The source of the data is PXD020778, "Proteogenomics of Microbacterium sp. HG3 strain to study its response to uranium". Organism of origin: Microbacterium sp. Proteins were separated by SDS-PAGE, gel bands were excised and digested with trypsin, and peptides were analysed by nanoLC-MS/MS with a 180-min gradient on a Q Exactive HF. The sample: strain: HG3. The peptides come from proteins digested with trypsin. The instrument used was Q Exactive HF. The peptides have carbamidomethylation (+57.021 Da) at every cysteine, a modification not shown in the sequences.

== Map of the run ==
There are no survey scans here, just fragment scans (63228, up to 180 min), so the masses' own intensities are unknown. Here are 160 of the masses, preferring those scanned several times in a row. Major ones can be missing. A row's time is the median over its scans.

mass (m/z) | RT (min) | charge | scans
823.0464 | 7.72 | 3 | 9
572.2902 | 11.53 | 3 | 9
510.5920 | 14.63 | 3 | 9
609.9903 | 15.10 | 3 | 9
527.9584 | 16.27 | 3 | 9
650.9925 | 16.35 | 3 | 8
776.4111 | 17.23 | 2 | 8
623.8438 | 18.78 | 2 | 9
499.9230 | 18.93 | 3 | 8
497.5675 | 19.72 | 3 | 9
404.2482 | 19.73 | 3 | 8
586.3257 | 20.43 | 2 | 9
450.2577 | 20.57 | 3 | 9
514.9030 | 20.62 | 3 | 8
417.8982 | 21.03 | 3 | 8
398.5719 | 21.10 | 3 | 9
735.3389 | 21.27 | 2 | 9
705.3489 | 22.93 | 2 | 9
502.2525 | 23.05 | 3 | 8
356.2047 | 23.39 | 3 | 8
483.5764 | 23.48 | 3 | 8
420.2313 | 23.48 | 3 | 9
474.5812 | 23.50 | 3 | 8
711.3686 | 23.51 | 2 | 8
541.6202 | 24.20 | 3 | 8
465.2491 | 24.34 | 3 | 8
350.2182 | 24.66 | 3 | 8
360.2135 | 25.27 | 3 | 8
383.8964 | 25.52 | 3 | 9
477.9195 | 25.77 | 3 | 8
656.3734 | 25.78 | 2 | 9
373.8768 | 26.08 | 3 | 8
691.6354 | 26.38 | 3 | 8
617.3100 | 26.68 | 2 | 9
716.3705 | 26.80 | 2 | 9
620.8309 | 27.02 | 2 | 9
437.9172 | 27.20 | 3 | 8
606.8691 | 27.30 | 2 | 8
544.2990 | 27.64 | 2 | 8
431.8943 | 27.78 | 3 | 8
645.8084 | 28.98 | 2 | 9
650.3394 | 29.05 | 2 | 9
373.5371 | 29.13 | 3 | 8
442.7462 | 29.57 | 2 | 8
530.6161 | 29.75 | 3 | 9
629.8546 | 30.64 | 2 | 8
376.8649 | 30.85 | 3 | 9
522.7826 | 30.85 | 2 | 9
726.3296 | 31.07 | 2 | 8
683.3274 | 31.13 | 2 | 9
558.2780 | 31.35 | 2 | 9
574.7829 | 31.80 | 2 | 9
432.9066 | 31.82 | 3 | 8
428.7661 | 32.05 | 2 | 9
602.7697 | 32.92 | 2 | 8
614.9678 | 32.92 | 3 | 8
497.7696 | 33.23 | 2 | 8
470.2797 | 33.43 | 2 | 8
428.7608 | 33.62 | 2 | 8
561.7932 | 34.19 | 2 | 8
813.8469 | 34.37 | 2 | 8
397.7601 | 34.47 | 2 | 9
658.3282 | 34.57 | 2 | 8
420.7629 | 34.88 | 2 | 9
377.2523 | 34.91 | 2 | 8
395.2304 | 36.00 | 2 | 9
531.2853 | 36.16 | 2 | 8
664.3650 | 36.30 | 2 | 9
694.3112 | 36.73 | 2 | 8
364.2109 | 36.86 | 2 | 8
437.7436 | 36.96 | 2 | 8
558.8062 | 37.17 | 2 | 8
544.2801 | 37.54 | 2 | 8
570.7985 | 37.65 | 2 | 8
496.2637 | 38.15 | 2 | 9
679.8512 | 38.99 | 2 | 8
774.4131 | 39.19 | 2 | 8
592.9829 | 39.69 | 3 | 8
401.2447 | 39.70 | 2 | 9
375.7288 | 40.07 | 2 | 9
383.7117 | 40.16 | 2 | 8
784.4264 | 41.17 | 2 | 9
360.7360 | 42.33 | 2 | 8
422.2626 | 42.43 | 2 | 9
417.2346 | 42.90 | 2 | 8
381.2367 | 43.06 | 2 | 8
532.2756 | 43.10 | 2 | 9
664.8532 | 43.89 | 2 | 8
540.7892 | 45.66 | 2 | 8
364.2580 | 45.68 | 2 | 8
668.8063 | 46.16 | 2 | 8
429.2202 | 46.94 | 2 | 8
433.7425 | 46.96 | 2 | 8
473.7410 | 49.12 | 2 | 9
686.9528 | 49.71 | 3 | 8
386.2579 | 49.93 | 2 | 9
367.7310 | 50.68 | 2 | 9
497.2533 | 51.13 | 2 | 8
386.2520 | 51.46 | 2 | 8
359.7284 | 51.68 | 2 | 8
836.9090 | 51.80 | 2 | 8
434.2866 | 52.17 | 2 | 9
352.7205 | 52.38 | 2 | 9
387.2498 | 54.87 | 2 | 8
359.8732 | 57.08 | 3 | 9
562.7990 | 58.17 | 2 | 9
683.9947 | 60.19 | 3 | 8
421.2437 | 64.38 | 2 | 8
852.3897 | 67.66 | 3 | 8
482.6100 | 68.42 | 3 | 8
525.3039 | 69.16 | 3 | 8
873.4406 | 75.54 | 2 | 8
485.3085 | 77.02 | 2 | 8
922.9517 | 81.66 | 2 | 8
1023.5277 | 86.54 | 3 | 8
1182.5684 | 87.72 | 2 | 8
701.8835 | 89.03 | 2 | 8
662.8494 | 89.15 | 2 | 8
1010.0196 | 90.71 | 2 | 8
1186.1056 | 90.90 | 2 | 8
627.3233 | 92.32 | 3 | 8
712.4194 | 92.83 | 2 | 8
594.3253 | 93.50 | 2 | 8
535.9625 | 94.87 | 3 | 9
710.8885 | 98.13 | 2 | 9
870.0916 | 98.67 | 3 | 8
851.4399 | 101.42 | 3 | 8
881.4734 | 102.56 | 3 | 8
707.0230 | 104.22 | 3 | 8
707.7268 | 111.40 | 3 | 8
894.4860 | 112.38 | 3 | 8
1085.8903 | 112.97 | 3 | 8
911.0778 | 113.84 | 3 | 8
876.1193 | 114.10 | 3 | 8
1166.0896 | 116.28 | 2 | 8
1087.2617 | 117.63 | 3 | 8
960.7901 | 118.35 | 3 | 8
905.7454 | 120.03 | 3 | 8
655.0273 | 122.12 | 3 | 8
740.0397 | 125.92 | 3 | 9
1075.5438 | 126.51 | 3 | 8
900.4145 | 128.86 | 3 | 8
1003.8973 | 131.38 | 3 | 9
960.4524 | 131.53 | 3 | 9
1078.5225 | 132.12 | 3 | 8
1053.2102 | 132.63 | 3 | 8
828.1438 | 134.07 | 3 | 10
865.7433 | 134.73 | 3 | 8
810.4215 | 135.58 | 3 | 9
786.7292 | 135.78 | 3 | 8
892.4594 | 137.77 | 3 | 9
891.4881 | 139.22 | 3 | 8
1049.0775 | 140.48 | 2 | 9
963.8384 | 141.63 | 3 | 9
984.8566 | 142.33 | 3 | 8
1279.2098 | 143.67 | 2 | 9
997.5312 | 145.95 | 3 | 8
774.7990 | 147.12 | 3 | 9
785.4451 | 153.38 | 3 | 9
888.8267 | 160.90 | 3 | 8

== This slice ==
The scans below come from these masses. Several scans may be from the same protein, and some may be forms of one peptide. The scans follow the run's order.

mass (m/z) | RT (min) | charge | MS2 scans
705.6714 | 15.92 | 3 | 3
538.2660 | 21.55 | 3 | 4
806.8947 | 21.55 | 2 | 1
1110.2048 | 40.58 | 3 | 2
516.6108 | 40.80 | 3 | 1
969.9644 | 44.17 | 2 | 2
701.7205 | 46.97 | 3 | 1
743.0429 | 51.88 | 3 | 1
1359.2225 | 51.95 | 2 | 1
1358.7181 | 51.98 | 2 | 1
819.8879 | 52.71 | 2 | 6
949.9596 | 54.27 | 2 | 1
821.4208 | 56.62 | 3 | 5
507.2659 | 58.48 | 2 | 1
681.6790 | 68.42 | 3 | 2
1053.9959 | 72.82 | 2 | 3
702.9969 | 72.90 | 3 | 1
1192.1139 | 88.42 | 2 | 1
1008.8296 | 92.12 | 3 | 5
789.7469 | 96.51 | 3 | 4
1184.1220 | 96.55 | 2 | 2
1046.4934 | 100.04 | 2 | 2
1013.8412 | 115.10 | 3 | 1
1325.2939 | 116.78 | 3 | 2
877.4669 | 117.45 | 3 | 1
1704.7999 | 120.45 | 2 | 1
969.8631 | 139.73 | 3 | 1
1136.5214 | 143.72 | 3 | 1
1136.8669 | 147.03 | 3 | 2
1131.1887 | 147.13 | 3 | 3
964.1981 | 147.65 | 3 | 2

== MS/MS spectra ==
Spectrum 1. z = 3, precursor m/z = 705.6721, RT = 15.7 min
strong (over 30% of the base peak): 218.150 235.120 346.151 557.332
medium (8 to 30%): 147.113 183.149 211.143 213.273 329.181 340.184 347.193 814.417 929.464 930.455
Best hit: HPEHEALEDKDAADPLEAK
ID confidence: probable
Protein: Succinate--CoA ligase [ADP-forming] subunit beta (sucC, A0AAD3X1V0, Microbacterium maritypicum)
Fragment annotation: y5 = 557.332, b2 = 235.120, y2 = 218.150, b3-H2O = 346.151, y9 = 929.464, int PL-CO = 183.149, y1 = 147.113, int PLE = 340.184, y3-H2O = 329.181, y8 = 814.417, int PL = 211.143, y3 = 347.193

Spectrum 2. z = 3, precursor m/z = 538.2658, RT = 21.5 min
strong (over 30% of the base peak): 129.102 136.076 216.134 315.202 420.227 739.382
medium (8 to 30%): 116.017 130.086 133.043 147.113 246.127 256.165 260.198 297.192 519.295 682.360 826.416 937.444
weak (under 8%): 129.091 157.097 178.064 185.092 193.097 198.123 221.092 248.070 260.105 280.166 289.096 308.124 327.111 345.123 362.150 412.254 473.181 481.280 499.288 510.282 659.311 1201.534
Best hit: SKVPSCQSGYVCLK
ID confidence: secure
Fragment annotation: y1-H2O = 129.102, b2 = 216.134, y3 = 420.227, b3 = 315.202, Y immonium = 136.076, y6 = 739.382, C(cam) immonium = 133.043, y7 = 826.416, y4 = 519.295, b3-H2O = 297.192, y1 = 147.113, y1-NH3 = 130.086, y2 = 260.198, y8-NH3 = 937.444, y5 = 682.360, int VC = 260.105, int PS-CO = 157.097, int PS = 185.092, b5 = 499.288, b2-H2O = 198.123, int PSC-H2O = 327.111, int PSC = 345.123, int SC = 248.070, int GY-CO = 193.097, int GY = 221.092, b5-H2O = 481.280, y10 = 1201.534, int PSCQ = 473.181, int CQ = 289.096, b4 = 412.254, int SGY = 308.124

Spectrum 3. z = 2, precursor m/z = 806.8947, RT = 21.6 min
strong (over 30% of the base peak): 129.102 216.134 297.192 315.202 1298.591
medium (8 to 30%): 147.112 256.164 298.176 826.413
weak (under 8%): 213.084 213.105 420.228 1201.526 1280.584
Same neutral mass as scan 2, in a different charge state and at about the same time. The peaks in common include that scan's b2, b3, y1, y3, y7 and y10.
Best hit: SKVPSCQSGYVCLK
ID confidence: probable
Fragment annotation: y11 = 1298.591, b2 = 216.134, y1-H2O = 129.102, b3 = 315.202, b3-H2O = 297.192, y1 = 147.112, y7 = 826.413, b3-NH3 = 298.176, y3 = 420.228, y11-H2O = 1280.584, y10 = 1201.526

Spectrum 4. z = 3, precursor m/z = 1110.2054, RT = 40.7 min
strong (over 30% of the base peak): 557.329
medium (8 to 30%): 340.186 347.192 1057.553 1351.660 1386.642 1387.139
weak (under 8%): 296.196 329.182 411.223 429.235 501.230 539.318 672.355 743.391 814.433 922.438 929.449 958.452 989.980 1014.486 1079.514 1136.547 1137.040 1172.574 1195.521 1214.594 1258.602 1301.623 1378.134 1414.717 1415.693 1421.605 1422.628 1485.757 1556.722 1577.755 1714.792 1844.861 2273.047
Relative to scan 1, this peptide measures about 1213.60 Da heavier. The peaks in common include scan 1's y3, y5, y8 and y9.
Best hit: VTLDDNASEIRHPEHEALEDKDAADPLEAK
ID confidence: secure
Protein: Succinate--CoA ligase [ADP-forming] subunit beta (sucC, A0AAD3X1V0, Microbacterium maritypicum)
Fragment annotation: y5 = 557.329, b25²⁺ iso1 = 1387.139, b12 = 1351.660, int PLE = 340.186, y3 = 347.192, y10 = 1057.553, b25²⁺ = 1386.642, b4-H2O = 411.223, y8 = 814.433, y3-H2O = 329.182, y9 = 929.449, y11 = 1172.574, y12 = 1301.623, b11 = 1214.594, b4 = 429.235, b14 = 1577.755, y14 = 1485.757, y13 = 1414.717, y6 = 672.355, b3-H2O = 296.196, b16²⁺ = 922.438, y7 = 743.391, y5-H2O = 539.318, b15 = 1714.792, b18²⁺ = 1014.486, b25-NH3²⁺ = 1378.134

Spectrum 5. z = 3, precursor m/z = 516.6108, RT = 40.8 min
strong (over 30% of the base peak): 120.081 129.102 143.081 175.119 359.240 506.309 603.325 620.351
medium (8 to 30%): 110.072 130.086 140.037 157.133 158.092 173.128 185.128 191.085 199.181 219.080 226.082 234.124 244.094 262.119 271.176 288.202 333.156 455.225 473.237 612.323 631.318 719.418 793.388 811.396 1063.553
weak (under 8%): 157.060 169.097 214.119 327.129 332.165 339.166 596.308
Best hit: ENLKEGGTVNFAIR
ID confidence: secure
Protein: ABC transporter family substrate-binding protein (F6W70_09620, A0AAD4A024, Microbacterium maritypicum)
Fragment annotation: y5 = 620.351, y1 = 175.119, y3 = 359.240, F immonium = 120.081, y4 = 506.309, y5-NH3 = 603.325, y2 = 288.202, b2-H2O = 226.082, int NFA = 333.156, y2-NH3 = 271.176, y6 = 719.418, int AI-CO = 157.133, int NF = 262.119, b8-H2O = 811.396, b2 = 244.094, y10 = 1063.553, int AI = 185.128, int NF-CO = 234.124, y1-NH3 = 158.092, b3-H2O = 339.166, int VN = 214.119, b5-H2O = 596.308

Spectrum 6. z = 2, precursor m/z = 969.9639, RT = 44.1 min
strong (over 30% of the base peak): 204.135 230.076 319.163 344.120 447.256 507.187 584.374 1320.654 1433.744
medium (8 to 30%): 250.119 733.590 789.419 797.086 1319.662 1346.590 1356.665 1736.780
Best hit: NDNYLSEWKNEVKDGK
ID confidence: secure
Protein: ABC transporter family substrate-binding protein (F6W70_09620, A0AAD4A024, Microbacterium maritypicum)
Fragment annotation: b2 = 230.076, y2 = 204.135, y3 = 319.163, b4 = 507.187, b3 = 344.120, y4 = 447.256, y11 = 1319.662, y7 = 789.419

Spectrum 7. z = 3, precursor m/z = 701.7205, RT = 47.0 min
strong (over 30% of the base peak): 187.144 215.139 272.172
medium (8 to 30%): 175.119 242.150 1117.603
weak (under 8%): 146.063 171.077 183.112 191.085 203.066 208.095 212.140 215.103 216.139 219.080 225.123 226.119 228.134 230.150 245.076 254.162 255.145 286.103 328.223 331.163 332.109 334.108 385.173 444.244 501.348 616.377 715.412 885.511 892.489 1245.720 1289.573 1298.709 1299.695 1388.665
Best hit: TILQVDSTKPQFEDVKVR
ID confidence: probable
Protein: ABC transporter family substrate-binding protein (F6W70_09620, A0AAD4A024, Microbacterium maritypicum)
Fragment annotation: a2 = 187.144, b2 = 215.139, y9 = 1117.603, y1 = 175.119, int LQ = 242.150, y4 = 501.348, int TK = 230.150, int ED = 245.076, y7 = 892.489, int PQ = 226.119, int TK-H2O = 212.140, int DS = 203.066, b3 = 328.223, int QV = 228.134, y5 = 616.377, int VD = 215.103

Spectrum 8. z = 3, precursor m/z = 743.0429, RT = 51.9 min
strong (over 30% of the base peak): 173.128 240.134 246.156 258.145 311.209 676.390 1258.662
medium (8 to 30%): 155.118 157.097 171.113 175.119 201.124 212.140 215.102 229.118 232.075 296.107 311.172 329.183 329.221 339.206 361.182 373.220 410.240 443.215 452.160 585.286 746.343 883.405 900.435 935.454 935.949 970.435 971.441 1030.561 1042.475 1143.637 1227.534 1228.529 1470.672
Best hit: VGTVACYQSPSATIDFRPTR via the M+1 peak
ID confidence: probable
Fragment annotation: b3-H2O = 240.134, y5 = 676.390, b3 = 258.145, y1 = 175.119, y16²⁺ iso1 = 935.949, int GTVA = 329.183, b4-H2O = 339.206, b2 = 157.097, y16²⁺ = 935.454, int PSATID = 585.286, y3 = 373.220, int CYQ = 452.160, b5-H2O = 410.240

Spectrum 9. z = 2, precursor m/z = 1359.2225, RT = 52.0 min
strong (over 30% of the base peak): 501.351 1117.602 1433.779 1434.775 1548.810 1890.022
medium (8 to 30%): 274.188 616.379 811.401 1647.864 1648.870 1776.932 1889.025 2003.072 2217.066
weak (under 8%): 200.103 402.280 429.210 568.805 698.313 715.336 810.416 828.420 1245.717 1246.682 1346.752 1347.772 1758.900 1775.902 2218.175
Best hit: AQQTANTILQVDSTKPQFEDVKVR via the M+1 peak
ID confidence: probable
Protein: ABC transporter family substrate-binding protein (F6W70_09620, A0AAD4A024, Microbacterium maritypicum)
Fragment annotation: y9 = 1117.602, y4 = 501.351, y16 iso1 = 1890.022, y12 iso1 = 1434.775, y13 = 1548.810, y12 = 1433.779, y14 iso1 = 1648.870, y16 = 1889.025, b8-NH3 = 811.401, y14 = 1647.864, y5 = 616.379, y2 = 274.188, b8-H2O = 810.416, b7-NH3 = 698.313, y15 = 1775.902, y15-NH3 = 1758.900, b7 = 715.336, b2 = 200.103, y10 = 1245.717, b8 = 828.420, y11 = 1346.752, y3 = 402.280, b4 = 429.210

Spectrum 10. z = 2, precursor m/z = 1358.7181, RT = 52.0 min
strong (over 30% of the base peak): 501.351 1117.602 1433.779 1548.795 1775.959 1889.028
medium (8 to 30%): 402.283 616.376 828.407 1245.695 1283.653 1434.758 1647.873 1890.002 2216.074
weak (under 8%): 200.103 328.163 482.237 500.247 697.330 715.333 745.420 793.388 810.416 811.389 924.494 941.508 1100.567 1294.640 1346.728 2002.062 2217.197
Against scan 7, the neutral mass is about 613.28 Da heavier. Shared peaks include scan 7's y4, y5 and y9. Moved by the same mass: that scan's b2 to 828.407 (b8 here), b3 to 941.508 (b9 here).
Best hit: AQQTANTILQVDSTKPQFEDVKVR
ID confidence: secure
Protein: ABC transporter family substrate-binding protein (F6W70_09620, A0AAD4A024, Microbacterium maritypicum)
Fragment annotation: y9 = 1117.602, y4 = 501.351, y12 = 1433.779, y16 = 1889.028, y13 = 1548.795, y15 = 1775.959, y14 = 1647.873, y10 = 1245.695, b12 = 1283.653, b20 = 2216.074, y5 = 616.376, y3 = 402.283, b8 = 828.407, b5 = 500.247, b8-H2O = 810.416, y19 = 2217.197, y11 = 1346.728, b7-H2O = 697.330, b8-NH3 = 811.389, b7 = 715.333, b9 = 941.508, b5-H2O = 482.237, b2 = 200.103, y17 = 2002.062, b3 = 328.163, y6 = 745.420, y9-NH3 = 1100.567, b9-NH3 = 924.494

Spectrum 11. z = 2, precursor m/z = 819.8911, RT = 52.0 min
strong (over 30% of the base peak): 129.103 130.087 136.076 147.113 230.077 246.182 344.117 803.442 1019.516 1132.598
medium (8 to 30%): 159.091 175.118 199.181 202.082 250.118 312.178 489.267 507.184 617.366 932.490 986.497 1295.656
Relative to scan 6, this peptide measures about 300.15 Da lighter. Shared peaks include scan 6's b2, b3 and b4. Moved by the same mass: that scan's y4 to 147.113 (y1 here), y7 to 489.267 (y4 here), y11 to 1019.516 (y8 here).
Best hit: NDNYLSEWKNEVK
ID confidence: secure
Protein: ABC transporter family substrate-binding protein (F6W70_09620, A0AAD4A024, Microbacterium maritypicum)
Fragment annotation: b2 = 230.077, y8 = 1019.516, y1 = 147.113, b3 = 344.117, y9 = 1132.598, y2 = 246.182, y1-NH3 = 130.087, Y immonium = 136.076, y1-H2O = 129.103, y6 = 803.442, b4 = 507.184, y7 = 932.490, y5 = 617.366, y10 = 1295.656, y4 = 489.267, a2 = 202.082, W immonium = 159.091

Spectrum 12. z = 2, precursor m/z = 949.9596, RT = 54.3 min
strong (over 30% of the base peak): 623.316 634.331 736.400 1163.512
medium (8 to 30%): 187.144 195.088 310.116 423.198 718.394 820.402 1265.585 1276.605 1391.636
Best hit: TLVGHDLPMDADPAQYR
ID confidence: probable
Fragment annotation: y5 = 634.331, y10 = 1163.512, b6 = 623.316, b7 = 736.400, b12 = 1265.585, y12 = 1391.636, y11 = 1276.605, a2 = 187.144, y7 = 820.402, int GHD = 310.116, int GHDL = 423.198, int GH = 195.088, b7-H2O = 718.394

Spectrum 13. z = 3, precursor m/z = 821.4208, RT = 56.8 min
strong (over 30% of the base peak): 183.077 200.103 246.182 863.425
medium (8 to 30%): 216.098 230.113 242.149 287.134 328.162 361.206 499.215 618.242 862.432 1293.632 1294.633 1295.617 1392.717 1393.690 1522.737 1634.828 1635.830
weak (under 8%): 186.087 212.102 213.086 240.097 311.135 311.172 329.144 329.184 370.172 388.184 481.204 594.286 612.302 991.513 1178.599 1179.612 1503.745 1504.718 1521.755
Against scan 10, this peptide measures about 254.18 Da lighter. Shared peaks include scan 10's b2 and b3. Moved by the same mass: that scan's y9 to 863.425 (y7 here), y10 to 991.513 (y8 here), y13 to 1294.633 (y11 here), y14 to 1393.690 (y12 here), y15 to 1521.755 (y13 here).
Best hit: AQQTANTILQVDSTKPQ(deam)FEDVK
ID confidence: probable
Protein: ABC transporter family substrate-binding protein (F6W70_09620, A0AAD4A024, Microbacterium maritypicum)
Fragment annotation: b2 = 200.103, b2-NH3 = 183.077, y2 = 246.182, y7 = 863.425, y11 = 1294.633, y12 = 1393.690, y14 iso1 = 1635.830, y14 = 1634.828, y3 = 361.206, int NT = 216.098, int TAN = 287.134, int QT = 230.113, int LQ = 242.149, b3 = 328.162, int PQ(deam)FED = 618.242, int NTI = 329.184, y13-NH3 = 1504.718, b3-NH3 = 311.135, y13 = 1521.755, int QT-H2O = 212.102, y13-H2O = 1503.745, int AN = 186.087, y8 = 991.513, int TANT = 388.184, int NTI-H2O = 311.172

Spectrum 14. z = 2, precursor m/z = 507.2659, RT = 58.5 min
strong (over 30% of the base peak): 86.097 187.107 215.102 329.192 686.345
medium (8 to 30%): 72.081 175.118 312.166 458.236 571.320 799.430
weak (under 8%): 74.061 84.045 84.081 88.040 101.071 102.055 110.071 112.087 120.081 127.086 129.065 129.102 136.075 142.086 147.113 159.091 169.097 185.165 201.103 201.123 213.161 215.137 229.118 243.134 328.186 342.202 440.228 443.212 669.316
Best hit: DVLDLEPGR
ID confidence: secure
Protein: Flagellar motor switch protein FliN (fliN, A0AAJ5VCW2, Microbacterium maritypicum)
Fragment annotation: a2 = 187.107, L/I immonium = 86.097, b2 = 215.102, y3 = 329.192, y6 = 686.345, y5 = 571.320, y7 = 799.430, V immonium = 72.081, y4 = 458.236, y3-NH3 = 312.166, y1 = 175.118, int LD = 229.118, int LD-CO = 201.123, int VL-CO = 185.165, E-H2O immonium = 84.045, b4 = 443.212, int VL = 213.161, int LDL = 342.202, b3 = 328.186, y4-H2O = 440.228, int LE = 243.134, E immonium = 102.055, int LE-CO = 215.137, a1 = 88.040, R-NH3 immonium = 112.087, y6-NH3 = 669.316

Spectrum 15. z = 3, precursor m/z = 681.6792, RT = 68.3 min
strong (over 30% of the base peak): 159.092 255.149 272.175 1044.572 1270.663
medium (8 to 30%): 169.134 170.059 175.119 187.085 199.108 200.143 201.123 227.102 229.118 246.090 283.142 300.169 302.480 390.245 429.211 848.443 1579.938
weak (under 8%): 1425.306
Best hit: WIEVMNPEPVELTDKSR
ID confidence: probable
Fragment annotation: a2 = 272.175, y9 = 1044.572, W immonium = 159.092, y11 = 1270.663, int PE = 227.102, y1 = 175.119, int EV-CO = 201.123, int EV = 229.118, b3 = 429.211, int MN = 246.090, y7 = 848.443, y3 = 390.245, int PE-CO = 199.108, b2 = 300.169

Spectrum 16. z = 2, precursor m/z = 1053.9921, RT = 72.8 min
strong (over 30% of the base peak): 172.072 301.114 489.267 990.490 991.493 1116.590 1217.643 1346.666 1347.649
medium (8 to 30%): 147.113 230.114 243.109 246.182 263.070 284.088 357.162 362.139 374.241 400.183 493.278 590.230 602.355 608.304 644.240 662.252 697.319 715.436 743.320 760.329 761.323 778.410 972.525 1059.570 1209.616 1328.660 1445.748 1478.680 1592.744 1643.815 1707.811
Best hit: NGEVDM(ox)VETGSQELIDQVK
ID confidence: probable
Protein: ABC transporter family substrate-binding protein (F6W70_09620, A0AAD4A024, Microbacterium maritypicum)
Fragment annotation: b3 = 301.114, y11 = 1217.643, b2 = 172.072, y4 = 489.267, y10 = 1116.590, y13 = 1445.748, y15 = 1707.811, int VDM(ox) = 362.139, y12-H2O = 1328.660, y5 = 602.355, int DM(ox) = 263.070, y2 = 246.182, b7 = 761.323, b4 = 400.183, y15-CH4SO = 1643.815, b6-H2O = 644.240, y1 = 147.113, y3 = 374.241, b6 = 662.252, y6 = 715.436, b3-NH3 = 284.088, y9 = 1059.570, b7-CH4SO = 697.319

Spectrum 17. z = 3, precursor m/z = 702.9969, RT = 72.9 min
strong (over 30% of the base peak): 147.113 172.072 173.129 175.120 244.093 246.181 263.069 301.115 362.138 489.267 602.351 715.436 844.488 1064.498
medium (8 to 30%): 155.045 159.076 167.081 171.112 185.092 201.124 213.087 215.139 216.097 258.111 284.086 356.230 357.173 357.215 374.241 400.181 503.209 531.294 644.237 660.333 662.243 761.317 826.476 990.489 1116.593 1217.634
Same neutral mass as scan 16, at another charge and at about the same time. The peaks in common include scan 16's y1, y2, y3, y4, y5, y6, y10 and y11.
Best hit: NGEVDM(ox)VETGSQELIDQVK
ID confidence: probable
Protein: ABC transporter family substrate-binding protein (F6W70_09620, A0AAD4A024, Microbacterium maritypicum)
Fragment annotation: y4 = 489.267, b3 = 301.115, y5 = 602.351, b2 = 172.072, y6 = 715.436, int DM(ox) = 263.069, y1 = 147.113, y7 = 844.488, y2 = 246.181, int VDM(ox) = 362.138, int DQ = 244.093, int SQ = 216.097, y3-NH3 = 357.215, b7 = 761.317, y3 = 374.241, y10 = 1116.593, b6 = 662.243, b3-NH3 = 284.086, y3-H2O = 356.230, int TG = 159.076, y11 = 1217.634, int QE = 258.111, b4 = 400.181, y7-H2O = 826.476, b2-NH3 = 155.045, b6-H2O = 644.237

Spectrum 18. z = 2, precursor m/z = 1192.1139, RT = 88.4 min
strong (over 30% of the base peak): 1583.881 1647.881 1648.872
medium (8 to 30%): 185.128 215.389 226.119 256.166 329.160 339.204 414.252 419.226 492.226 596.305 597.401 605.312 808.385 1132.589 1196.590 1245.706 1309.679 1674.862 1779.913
Best hit: IAAWYMPQIILM(ox)KPDGTQYK
ID confidence: probable
Protein: ABC transporter family substrate-binding protein (F6W70_09620, A0AAD4A024, Microbacterium maritypicum)
Fragment annotation: y14-CH4SO = 1583.881, y14 = 1647.881, int AAWY = 492.226, int PQI = 339.204, b3 = 256.166, b2 = 185.128, y5 = 596.305, y7 = 808.385, y10 = 1196.590, int AAW = 329.160, b5 = 605.312, y11 = 1309.679

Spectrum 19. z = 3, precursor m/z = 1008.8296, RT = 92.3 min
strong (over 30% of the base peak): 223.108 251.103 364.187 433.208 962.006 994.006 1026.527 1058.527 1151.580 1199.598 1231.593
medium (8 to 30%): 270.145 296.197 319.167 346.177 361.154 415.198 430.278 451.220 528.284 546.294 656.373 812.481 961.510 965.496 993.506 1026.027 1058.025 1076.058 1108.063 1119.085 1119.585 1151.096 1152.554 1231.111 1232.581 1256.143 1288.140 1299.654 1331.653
Best hit: SYLSLCSVEGGM(ox)EIEELAVERPEALAR
ID confidence: probable
Protein: Succinate--CoA ligase [ADP-forming] subunit beta (sucC, A0AAD3X1V0, Microbacterium maritypicum)
Fragment annotation: b2 = 251.103, a2 = 223.108, b4-H2O = 433.208, y19²⁺ iso1 = 1058.527, b3 = 364.187, y18-CH4SO²⁺ iso1 = 962.006, b4 = 451.220, y19²⁺ = 1058.025, b5-H2O = 546.294, y18²⁺ = 993.506, y4 = 430.278, y18-CH4SO²⁺ = 961.510, y19-CH4SO²⁺ = 1026.027, y6 = 656.373, b3-H2O = 346.177, int SLC = 361.154, y7 = 812.481

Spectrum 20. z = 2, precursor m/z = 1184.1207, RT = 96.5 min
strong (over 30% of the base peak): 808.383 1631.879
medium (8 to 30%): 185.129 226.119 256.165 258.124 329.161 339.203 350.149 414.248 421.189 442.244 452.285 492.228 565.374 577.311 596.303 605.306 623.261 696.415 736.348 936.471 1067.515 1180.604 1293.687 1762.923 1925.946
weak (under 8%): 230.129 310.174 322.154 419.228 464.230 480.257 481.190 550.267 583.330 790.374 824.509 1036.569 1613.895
Compared with scan 18, the neutral mass is about 15.99 Da lighter. Recurring here: scan 18's b2, b3, b5, y5 and y7. Moved by the same mass: scan 18's y10 to 1180.604, y11 to 1293.687, y14 to 1631.879.
Best hit: IAAWYMPQIILMKPDGTQYK
ID confidence: secure
Protein: ABC transporter family substrate-binding protein (F6W70_09620, A0AAD4A024, Microbacterium maritypicum)
Fragment annotation: y14 = 1631.879, y7 = 808.383, y10 = 1180.604, y15 = 1762.923, int PQI = 339.203, y11 = 1293.687, int AAW = 329.161, y8 = 936.471, b5 = 605.306, y9 = 1067.515, int AWY = 421.189, b3 = 256.165, int PQ = 226.119, b6 = 736.348, y5 = 596.303, b2 = 185.129, a4 = 414.248, int AW = 258.124, int PQII = 452.285, b4 = 442.244, a5 = 577.311, int WY = 350.149, int PQIILM = 696.415, int PQIIL = 565.374, int AW-CO = 230.129, y7-H2O = 790.374, y2 = 310.174, int WY-CO = 322.154, int WYM = 481.190

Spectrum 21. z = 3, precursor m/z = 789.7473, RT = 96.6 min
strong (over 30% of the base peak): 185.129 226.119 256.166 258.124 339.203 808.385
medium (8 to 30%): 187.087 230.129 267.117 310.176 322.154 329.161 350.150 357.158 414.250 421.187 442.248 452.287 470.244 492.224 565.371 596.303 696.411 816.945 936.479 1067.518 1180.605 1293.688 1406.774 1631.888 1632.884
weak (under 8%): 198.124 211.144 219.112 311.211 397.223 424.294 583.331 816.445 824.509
Same neutral mass as scan 20, at another charge and at about the same time. Recurring here: scan 20's y2, y5, y7, y8, y9, y10, y11 and y14.
Best hit: IAAWYMPQIILMKPDGTQYK
ID confidence: secure
Protein: ABC transporter family substrate-binding protein (F6W70_09620, A0AAD4A024, Microbacterium maritypicum)
Fragment annotation: b2 = 185.129, int PQ = 226.119, int AW = 258.124, int PQI = 339.203, y7 = 808.385, b3 = 256.166, y10 = 1180.605, y11 = 1293.688, int PQII = 452.287, y9 = 1067.518, y14 iso1 = 1632.884, int AW-CO = 230.129, int AWY = 421.187, y8 = 936.479, y14 = 1631.888, y5 = 596.303, int AAW = 329.161, int WY-CO = 322.154, int WY = 350.150, y2 = 310.176, int PQIILM = 696.411, int PQIIL = 565.371, y12 = 1406.774, int MPQ = 357.158, b4 = 442.248, a4 = 414.250, y14²⁺ iso1 = 816.945, int AAWY = 492.224, int MPQI = 470.244, y14²⁺ = 816.445, int PQ-CO = 198.124

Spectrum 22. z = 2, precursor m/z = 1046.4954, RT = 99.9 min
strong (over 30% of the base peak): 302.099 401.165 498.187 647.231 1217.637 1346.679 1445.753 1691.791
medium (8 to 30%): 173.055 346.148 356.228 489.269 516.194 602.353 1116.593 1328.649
Compared with scan 17, the neutral mass is about 14.99 Da lighter. Shared peaks include that scan's y4, y5, y10 and y11.
Best hit: N(deam)GEVDMVETGSQELIDQVK
ID confidence: secure
Protein: ABC transporter family substrate-binding protein (F6W70_09620, A0AAD4A024, Microbacterium maritypicum)
Fragment annotation: y12 = 1346.679, b3 = 302.099, y11 = 1217.637, y13 = 1445.753, y15 = 1691.791, b5-H2O = 498.187, b6 = 647.231, b4 = 401.165, y4 = 489.269, y5 = 602.353, y10 = 1116.593, y12-H2O = 1328.649, b5 = 516.194, b2 = 173.055, y3-H2O = 356.228

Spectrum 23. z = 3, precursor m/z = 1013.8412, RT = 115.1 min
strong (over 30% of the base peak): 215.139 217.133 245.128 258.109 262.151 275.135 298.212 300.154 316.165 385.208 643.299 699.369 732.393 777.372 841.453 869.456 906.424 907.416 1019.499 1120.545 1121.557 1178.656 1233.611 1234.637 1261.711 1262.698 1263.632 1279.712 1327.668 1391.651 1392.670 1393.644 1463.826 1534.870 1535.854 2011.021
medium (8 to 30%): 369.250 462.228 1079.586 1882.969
Best hit: no peptide assigned

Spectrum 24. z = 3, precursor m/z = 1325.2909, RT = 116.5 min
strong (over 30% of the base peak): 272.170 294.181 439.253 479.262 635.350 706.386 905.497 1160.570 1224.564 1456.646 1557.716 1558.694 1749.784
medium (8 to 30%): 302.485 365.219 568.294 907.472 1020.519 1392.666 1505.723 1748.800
Best hit: GYVSFKPNPEWWGDAPLLDEVTM(ox)TGM(ox)DAQAGVNAFK
ID confidence: uncertain
Protein: ABC transporter family substrate-binding protein (F6W70_09620, A0AAD4A024, Microbacterium maritypicum), if the peptide is right
Fragment annotation: y4 = 479.262, y12 = 1224.564, y6 = 635.350, y7 = 706.386, y12-CH4SO = 1160.570, int PLLD = 439.253, y2 = 294.181, y9 = 905.497, int PLLDE = 568.294, y10 = 1020.519, y3 = 365.219

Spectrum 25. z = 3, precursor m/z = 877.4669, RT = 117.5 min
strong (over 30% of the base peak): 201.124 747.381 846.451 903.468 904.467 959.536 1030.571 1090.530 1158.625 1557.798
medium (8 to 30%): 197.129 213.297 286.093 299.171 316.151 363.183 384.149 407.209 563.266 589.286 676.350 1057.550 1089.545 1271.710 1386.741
Best hit: AAVVAEHPALADILPRCAVMVDGVR
ID confidence: uncertain
Fragment annotation: b11 = 1030.571, b9 = 846.451, b10 = 959.536, y6 = 676.350

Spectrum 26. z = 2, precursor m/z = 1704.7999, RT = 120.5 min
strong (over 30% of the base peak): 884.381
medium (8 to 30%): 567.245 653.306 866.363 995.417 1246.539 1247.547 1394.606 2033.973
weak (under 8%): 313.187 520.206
Best hit: QIAWNGLGYEEDPAGSLTLFSFQPGYSDSMK
ID confidence: uncertain
Protein: ABC transporter family substrate-binding protein (F6W70_09620, A0AAD4A024, Microbacterium maritypicum), if the peptide is right
Fragment annotation: y8 = 884.381, b6-NH3 = 653.306, y9-NH3 = 995.417, y11 = 1246.539, y5 = 567.245, y8-H2O = 866.363, int PGYSD = 520.206, b3 = 313.187

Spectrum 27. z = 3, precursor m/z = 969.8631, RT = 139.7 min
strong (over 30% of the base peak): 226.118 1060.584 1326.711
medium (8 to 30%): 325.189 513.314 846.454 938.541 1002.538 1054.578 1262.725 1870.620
Best hit: GVPLWGTMIALAVDGVPQVGVVSM(ox)PALGR via the M+1 peak
ID confidence: uncertain
Fragment annotation: y13 = 1326.711, y10 = 1002.538, y5 = 513.314, y13-CH4SO = 1262.725, y10-CH4SO = 938.541, y8 = 846.454, int VPQ = 325.189

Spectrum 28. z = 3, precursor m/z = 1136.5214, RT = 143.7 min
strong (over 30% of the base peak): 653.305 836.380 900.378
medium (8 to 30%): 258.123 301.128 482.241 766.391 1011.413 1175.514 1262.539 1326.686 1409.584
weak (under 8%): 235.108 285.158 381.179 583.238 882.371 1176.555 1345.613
Best hit: (pyro)-QIAWNGLGYEEDPAGSLTLFSFQPGYSDSM(ox)K
ID confidence: probable
Protein: ABC transporter family substrate-binding protein (F6W70_09620, A0AAD4A024, Microbacterium maritypicum)
Fragment annotation: y8 = 900.378, b6 = 653.305, y8-CH4SO = 836.380, b4 = 482.241, y11 = 1262.539, y9-NH3 = 1011.413, int WN = 301.128, y10 = 1175.514, int AW = 258.123, b7 = 766.391, y3 = 381.179, int NGL = 285.158, y12-CH4SO = 1345.613, y5 = 583.238, y8-H2O = 882.371, int FS = 235.108

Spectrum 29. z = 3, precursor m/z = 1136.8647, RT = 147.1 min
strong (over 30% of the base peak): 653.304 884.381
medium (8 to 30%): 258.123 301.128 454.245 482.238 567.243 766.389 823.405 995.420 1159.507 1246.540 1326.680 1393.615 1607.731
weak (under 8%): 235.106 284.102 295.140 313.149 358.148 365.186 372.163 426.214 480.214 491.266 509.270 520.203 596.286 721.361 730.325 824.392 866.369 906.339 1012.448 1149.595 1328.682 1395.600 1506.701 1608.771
Best hit: QIAWNGLGYEEDPAGSLTLFSFQPGYSDSMK
ID confidence: probable
Protein: ABC transporter family substrate-binding protein (F6W70_09620, A0AAD4A024, Microbacterium maritypicum)
Fragment annotation: y8 = 884.381, b6-NH3 = 653.304, y11 = 1246.540, y12 = 1393.615, b4-NH3 = 482.238, y5 = 567.243, int AW = 258.123, y10 = 1159.507, y9-NH3 = 995.420, int WN = 301.128, b8-NH3 = 823.405, y14 = 1607.731, b7-NH3 = 766.389, y9 = 1012.448, b5-NH3 = 596.286, y3 = 365.186, y13 = 1506.701, y4 = 480.214, int PGYSD = 520.203, y8-H2O = 866.369, int FS = 235.106, int PAGS = 313.149

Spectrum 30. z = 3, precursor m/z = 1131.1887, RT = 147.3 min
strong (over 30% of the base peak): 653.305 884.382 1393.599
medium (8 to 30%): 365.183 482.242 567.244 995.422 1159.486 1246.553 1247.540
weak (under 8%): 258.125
Against scan 28, the neutral mass is about 16.00 Da lighter. Shared peaks include that scan's b4 and b6. Shifted by that mass: that scan's y3 to 365.183, y5 to 567.244, y8 to 884.382, y11 to 1246.553.
Best hit: (pyro)-QIAWNGLGYEEDPAGSLTLFSFQPGYSDSMK
ID confidence: probable
Protein: ABC transporter family substrate-binding protein (F6W70_09620, A0AAD4A024, Microbacterium maritypicum)
Fragment annotation: y8 = 884.382, b6 = 653.305, y12 = 1393.599, y11 = 1246.553, y9-NH3 = 995.422, y5 = 567.244, b4 = 482.242, y10 = 1159.486, y3 = 365.183, int AW = 258.125

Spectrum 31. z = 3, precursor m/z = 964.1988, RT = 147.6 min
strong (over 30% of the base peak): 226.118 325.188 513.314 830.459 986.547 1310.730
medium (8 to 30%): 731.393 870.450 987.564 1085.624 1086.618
Best hit: GVPLWGTMIALAVDGVPQVGVVSMPALGR
ID confidence: uncertain
Fragment annotation: y13 = 1310.730, int PQ = 226.118, y10 = 986.547, int VPQ = 325.188, y8 = 830.459, y5 = 513.314, y11 iso1 = 1086.618, y7 = 731.393, y11 = 1085.624

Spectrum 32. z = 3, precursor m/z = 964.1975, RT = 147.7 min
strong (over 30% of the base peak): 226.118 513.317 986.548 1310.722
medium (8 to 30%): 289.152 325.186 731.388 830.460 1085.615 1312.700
Best hit: GVPLWGTMIALAVDGVPQVGVVSMPALGR
ID confidence: uncertain
Fragment annotation: int PQ = 226.118, y13 = 1310.722, y10 = 986.548, y5 = 513.317, y11 = 1085.615, int VPQ = 325.186, y8 = 830.460, y7 = 731.388

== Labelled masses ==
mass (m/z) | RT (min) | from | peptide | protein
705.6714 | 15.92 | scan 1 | HPEHEALEDKDAADPLEAK | sucC
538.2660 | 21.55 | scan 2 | SKVPSCQSGYVCLK | -
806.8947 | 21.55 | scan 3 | SKVPSCQSGYVCLK | -
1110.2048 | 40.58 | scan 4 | VTLDDNASEIRHPEHEALEDKDAADPLEAK | sucC
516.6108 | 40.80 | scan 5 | ENLKEGGTVNFAIR | ABC transporter family substrate-binding protein (A0AAD4A024)
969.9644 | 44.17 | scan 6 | NDNYLSEWKNEVKDGK | ABC transporter family substrate-binding protein (A0AAD4A024)
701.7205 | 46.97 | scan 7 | TILQVDSTKPQFEDVKVR | ABC transporter family substrate-binding protein (A0AAD4A024)
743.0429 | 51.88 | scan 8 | VGTVACYQSPSATIDFRPTR via the M+1 peak | -
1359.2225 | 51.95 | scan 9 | AQQTANTILQVDSTKPQFEDVKVR via the M+1 peak | ABC transporter family substrate-binding protein (A0AAD4A024)
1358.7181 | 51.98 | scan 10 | AQQTANTILQVDSTKPQFEDVKVR | ABC transporter family substrate-binding protein (A0AAD4A024)
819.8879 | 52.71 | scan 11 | NDNYLSEWKNEVK | ABC transporter family substrate-binding protein (A0AAD4A024)
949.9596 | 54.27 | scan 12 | TLVGHDLPMDADPAQYR | -
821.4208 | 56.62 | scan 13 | AQQTANTILQVDSTKPQ(deam)FEDVK | ABC transporter family substrate-binding protein (A0AAD4A024)
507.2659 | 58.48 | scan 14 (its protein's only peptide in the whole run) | DVLDLEPGR | fliN (rests on one peptide)
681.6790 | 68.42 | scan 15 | WIEVMNPEPVELTDKSR | -
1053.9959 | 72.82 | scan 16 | NGEVDM(ox)VETGSQELIDQVK | ABC transporter family substrate-binding protein (A0AAD4A024)
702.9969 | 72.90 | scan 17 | NGEVDM(ox)VETGSQELIDQVK | ABC transporter family substrate-binding protein (A0AAD4A024)
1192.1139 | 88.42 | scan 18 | IAAWYMPQIILM(ox)KPDGTQYK | ABC transporter family substrate-binding protein (A0AAD4A024)
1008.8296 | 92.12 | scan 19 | SYLSLCSVEGGM(ox)EIEELAVERPEALAR | sucC
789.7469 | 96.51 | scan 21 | IAAWYMPQIILMKPDGTQYK | ABC transporter family substrate-binding protein (A0AAD4A024)
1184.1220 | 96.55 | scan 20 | IAAWYMPQIILMKPDGTQYK | ABC transporter family substrate-binding protein (A0AAD4A024)
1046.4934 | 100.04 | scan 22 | N(deam)GEVDMVETGSQELIDQVK | ABC transporter family substrate-binding protein (A0AAD4A024)
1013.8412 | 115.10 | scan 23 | unknown | -
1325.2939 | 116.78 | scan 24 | GYVSFKPNPEWWGDAPLLDEVTM(ox)TGM(ox)DAQAGVNAFK (uncertain) | ABC transporter family substrate-binding protein (A0AAD4A024), if the peptide is right
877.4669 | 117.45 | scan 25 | AAVVAEHPALADILPRCAVMVDGVR (only a guess) | -
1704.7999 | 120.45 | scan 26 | QIAWNGLGYEEDPAGSLTLFSFQPGYSDSMK (uncertain) | ABC transporter family substrate-binding protein (A0AAD4A024), if the peptide is right
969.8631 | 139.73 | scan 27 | GVPLWGTMIALAVDGVPQVGVVSM(ox)PALGR via the M+1 peak (uncertain) | -
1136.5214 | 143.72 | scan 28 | (pyro)-QIAWNGLGYEEDPAGSLTLFSFQPGYSDSM(ox)K | ABC transporter family substrate-binding protein (A0AAD4A024)
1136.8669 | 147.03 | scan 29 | QIAWNGLGYEEDPAGSLTLFSFQPGYSDSMK | ABC transporter family substrate-binding protein (A0AAD4A024)
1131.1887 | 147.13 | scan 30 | (pyro)-QIAWNGLGYEEDPAGSLTLFSFQPGYSDSMK | ABC transporter family substrate-binding protein (A0AAD4A024)
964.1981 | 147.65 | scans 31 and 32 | GVPLWGTMIALAVDGVPQVGVVSMPALGR (uncertain) | -

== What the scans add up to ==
- Scans 1, 4 and 19: 3 peptides of Succinate--CoA ligase [ADP-forming] subunit beta (sucC, A0AAD3X1V0, Microbacterium maritypicum). These scans cover residues 112-138 and 208-237 of its 388 residues.
- Scans 5, 6, 7, 9, 10, 11, 13, 16, 17, 18, 20, 21, 22, 28, 29 and 30: 9 peptides of ABC transporter family substrate-binding protein (F6W70_09620, A0AAD4A024, Microbacterium maritypicum). These scans cover residues 53-66, 86-121, 275-293, 303-326 and 340-370 of its 569 residues. Scans 24 and 26 may belong here too.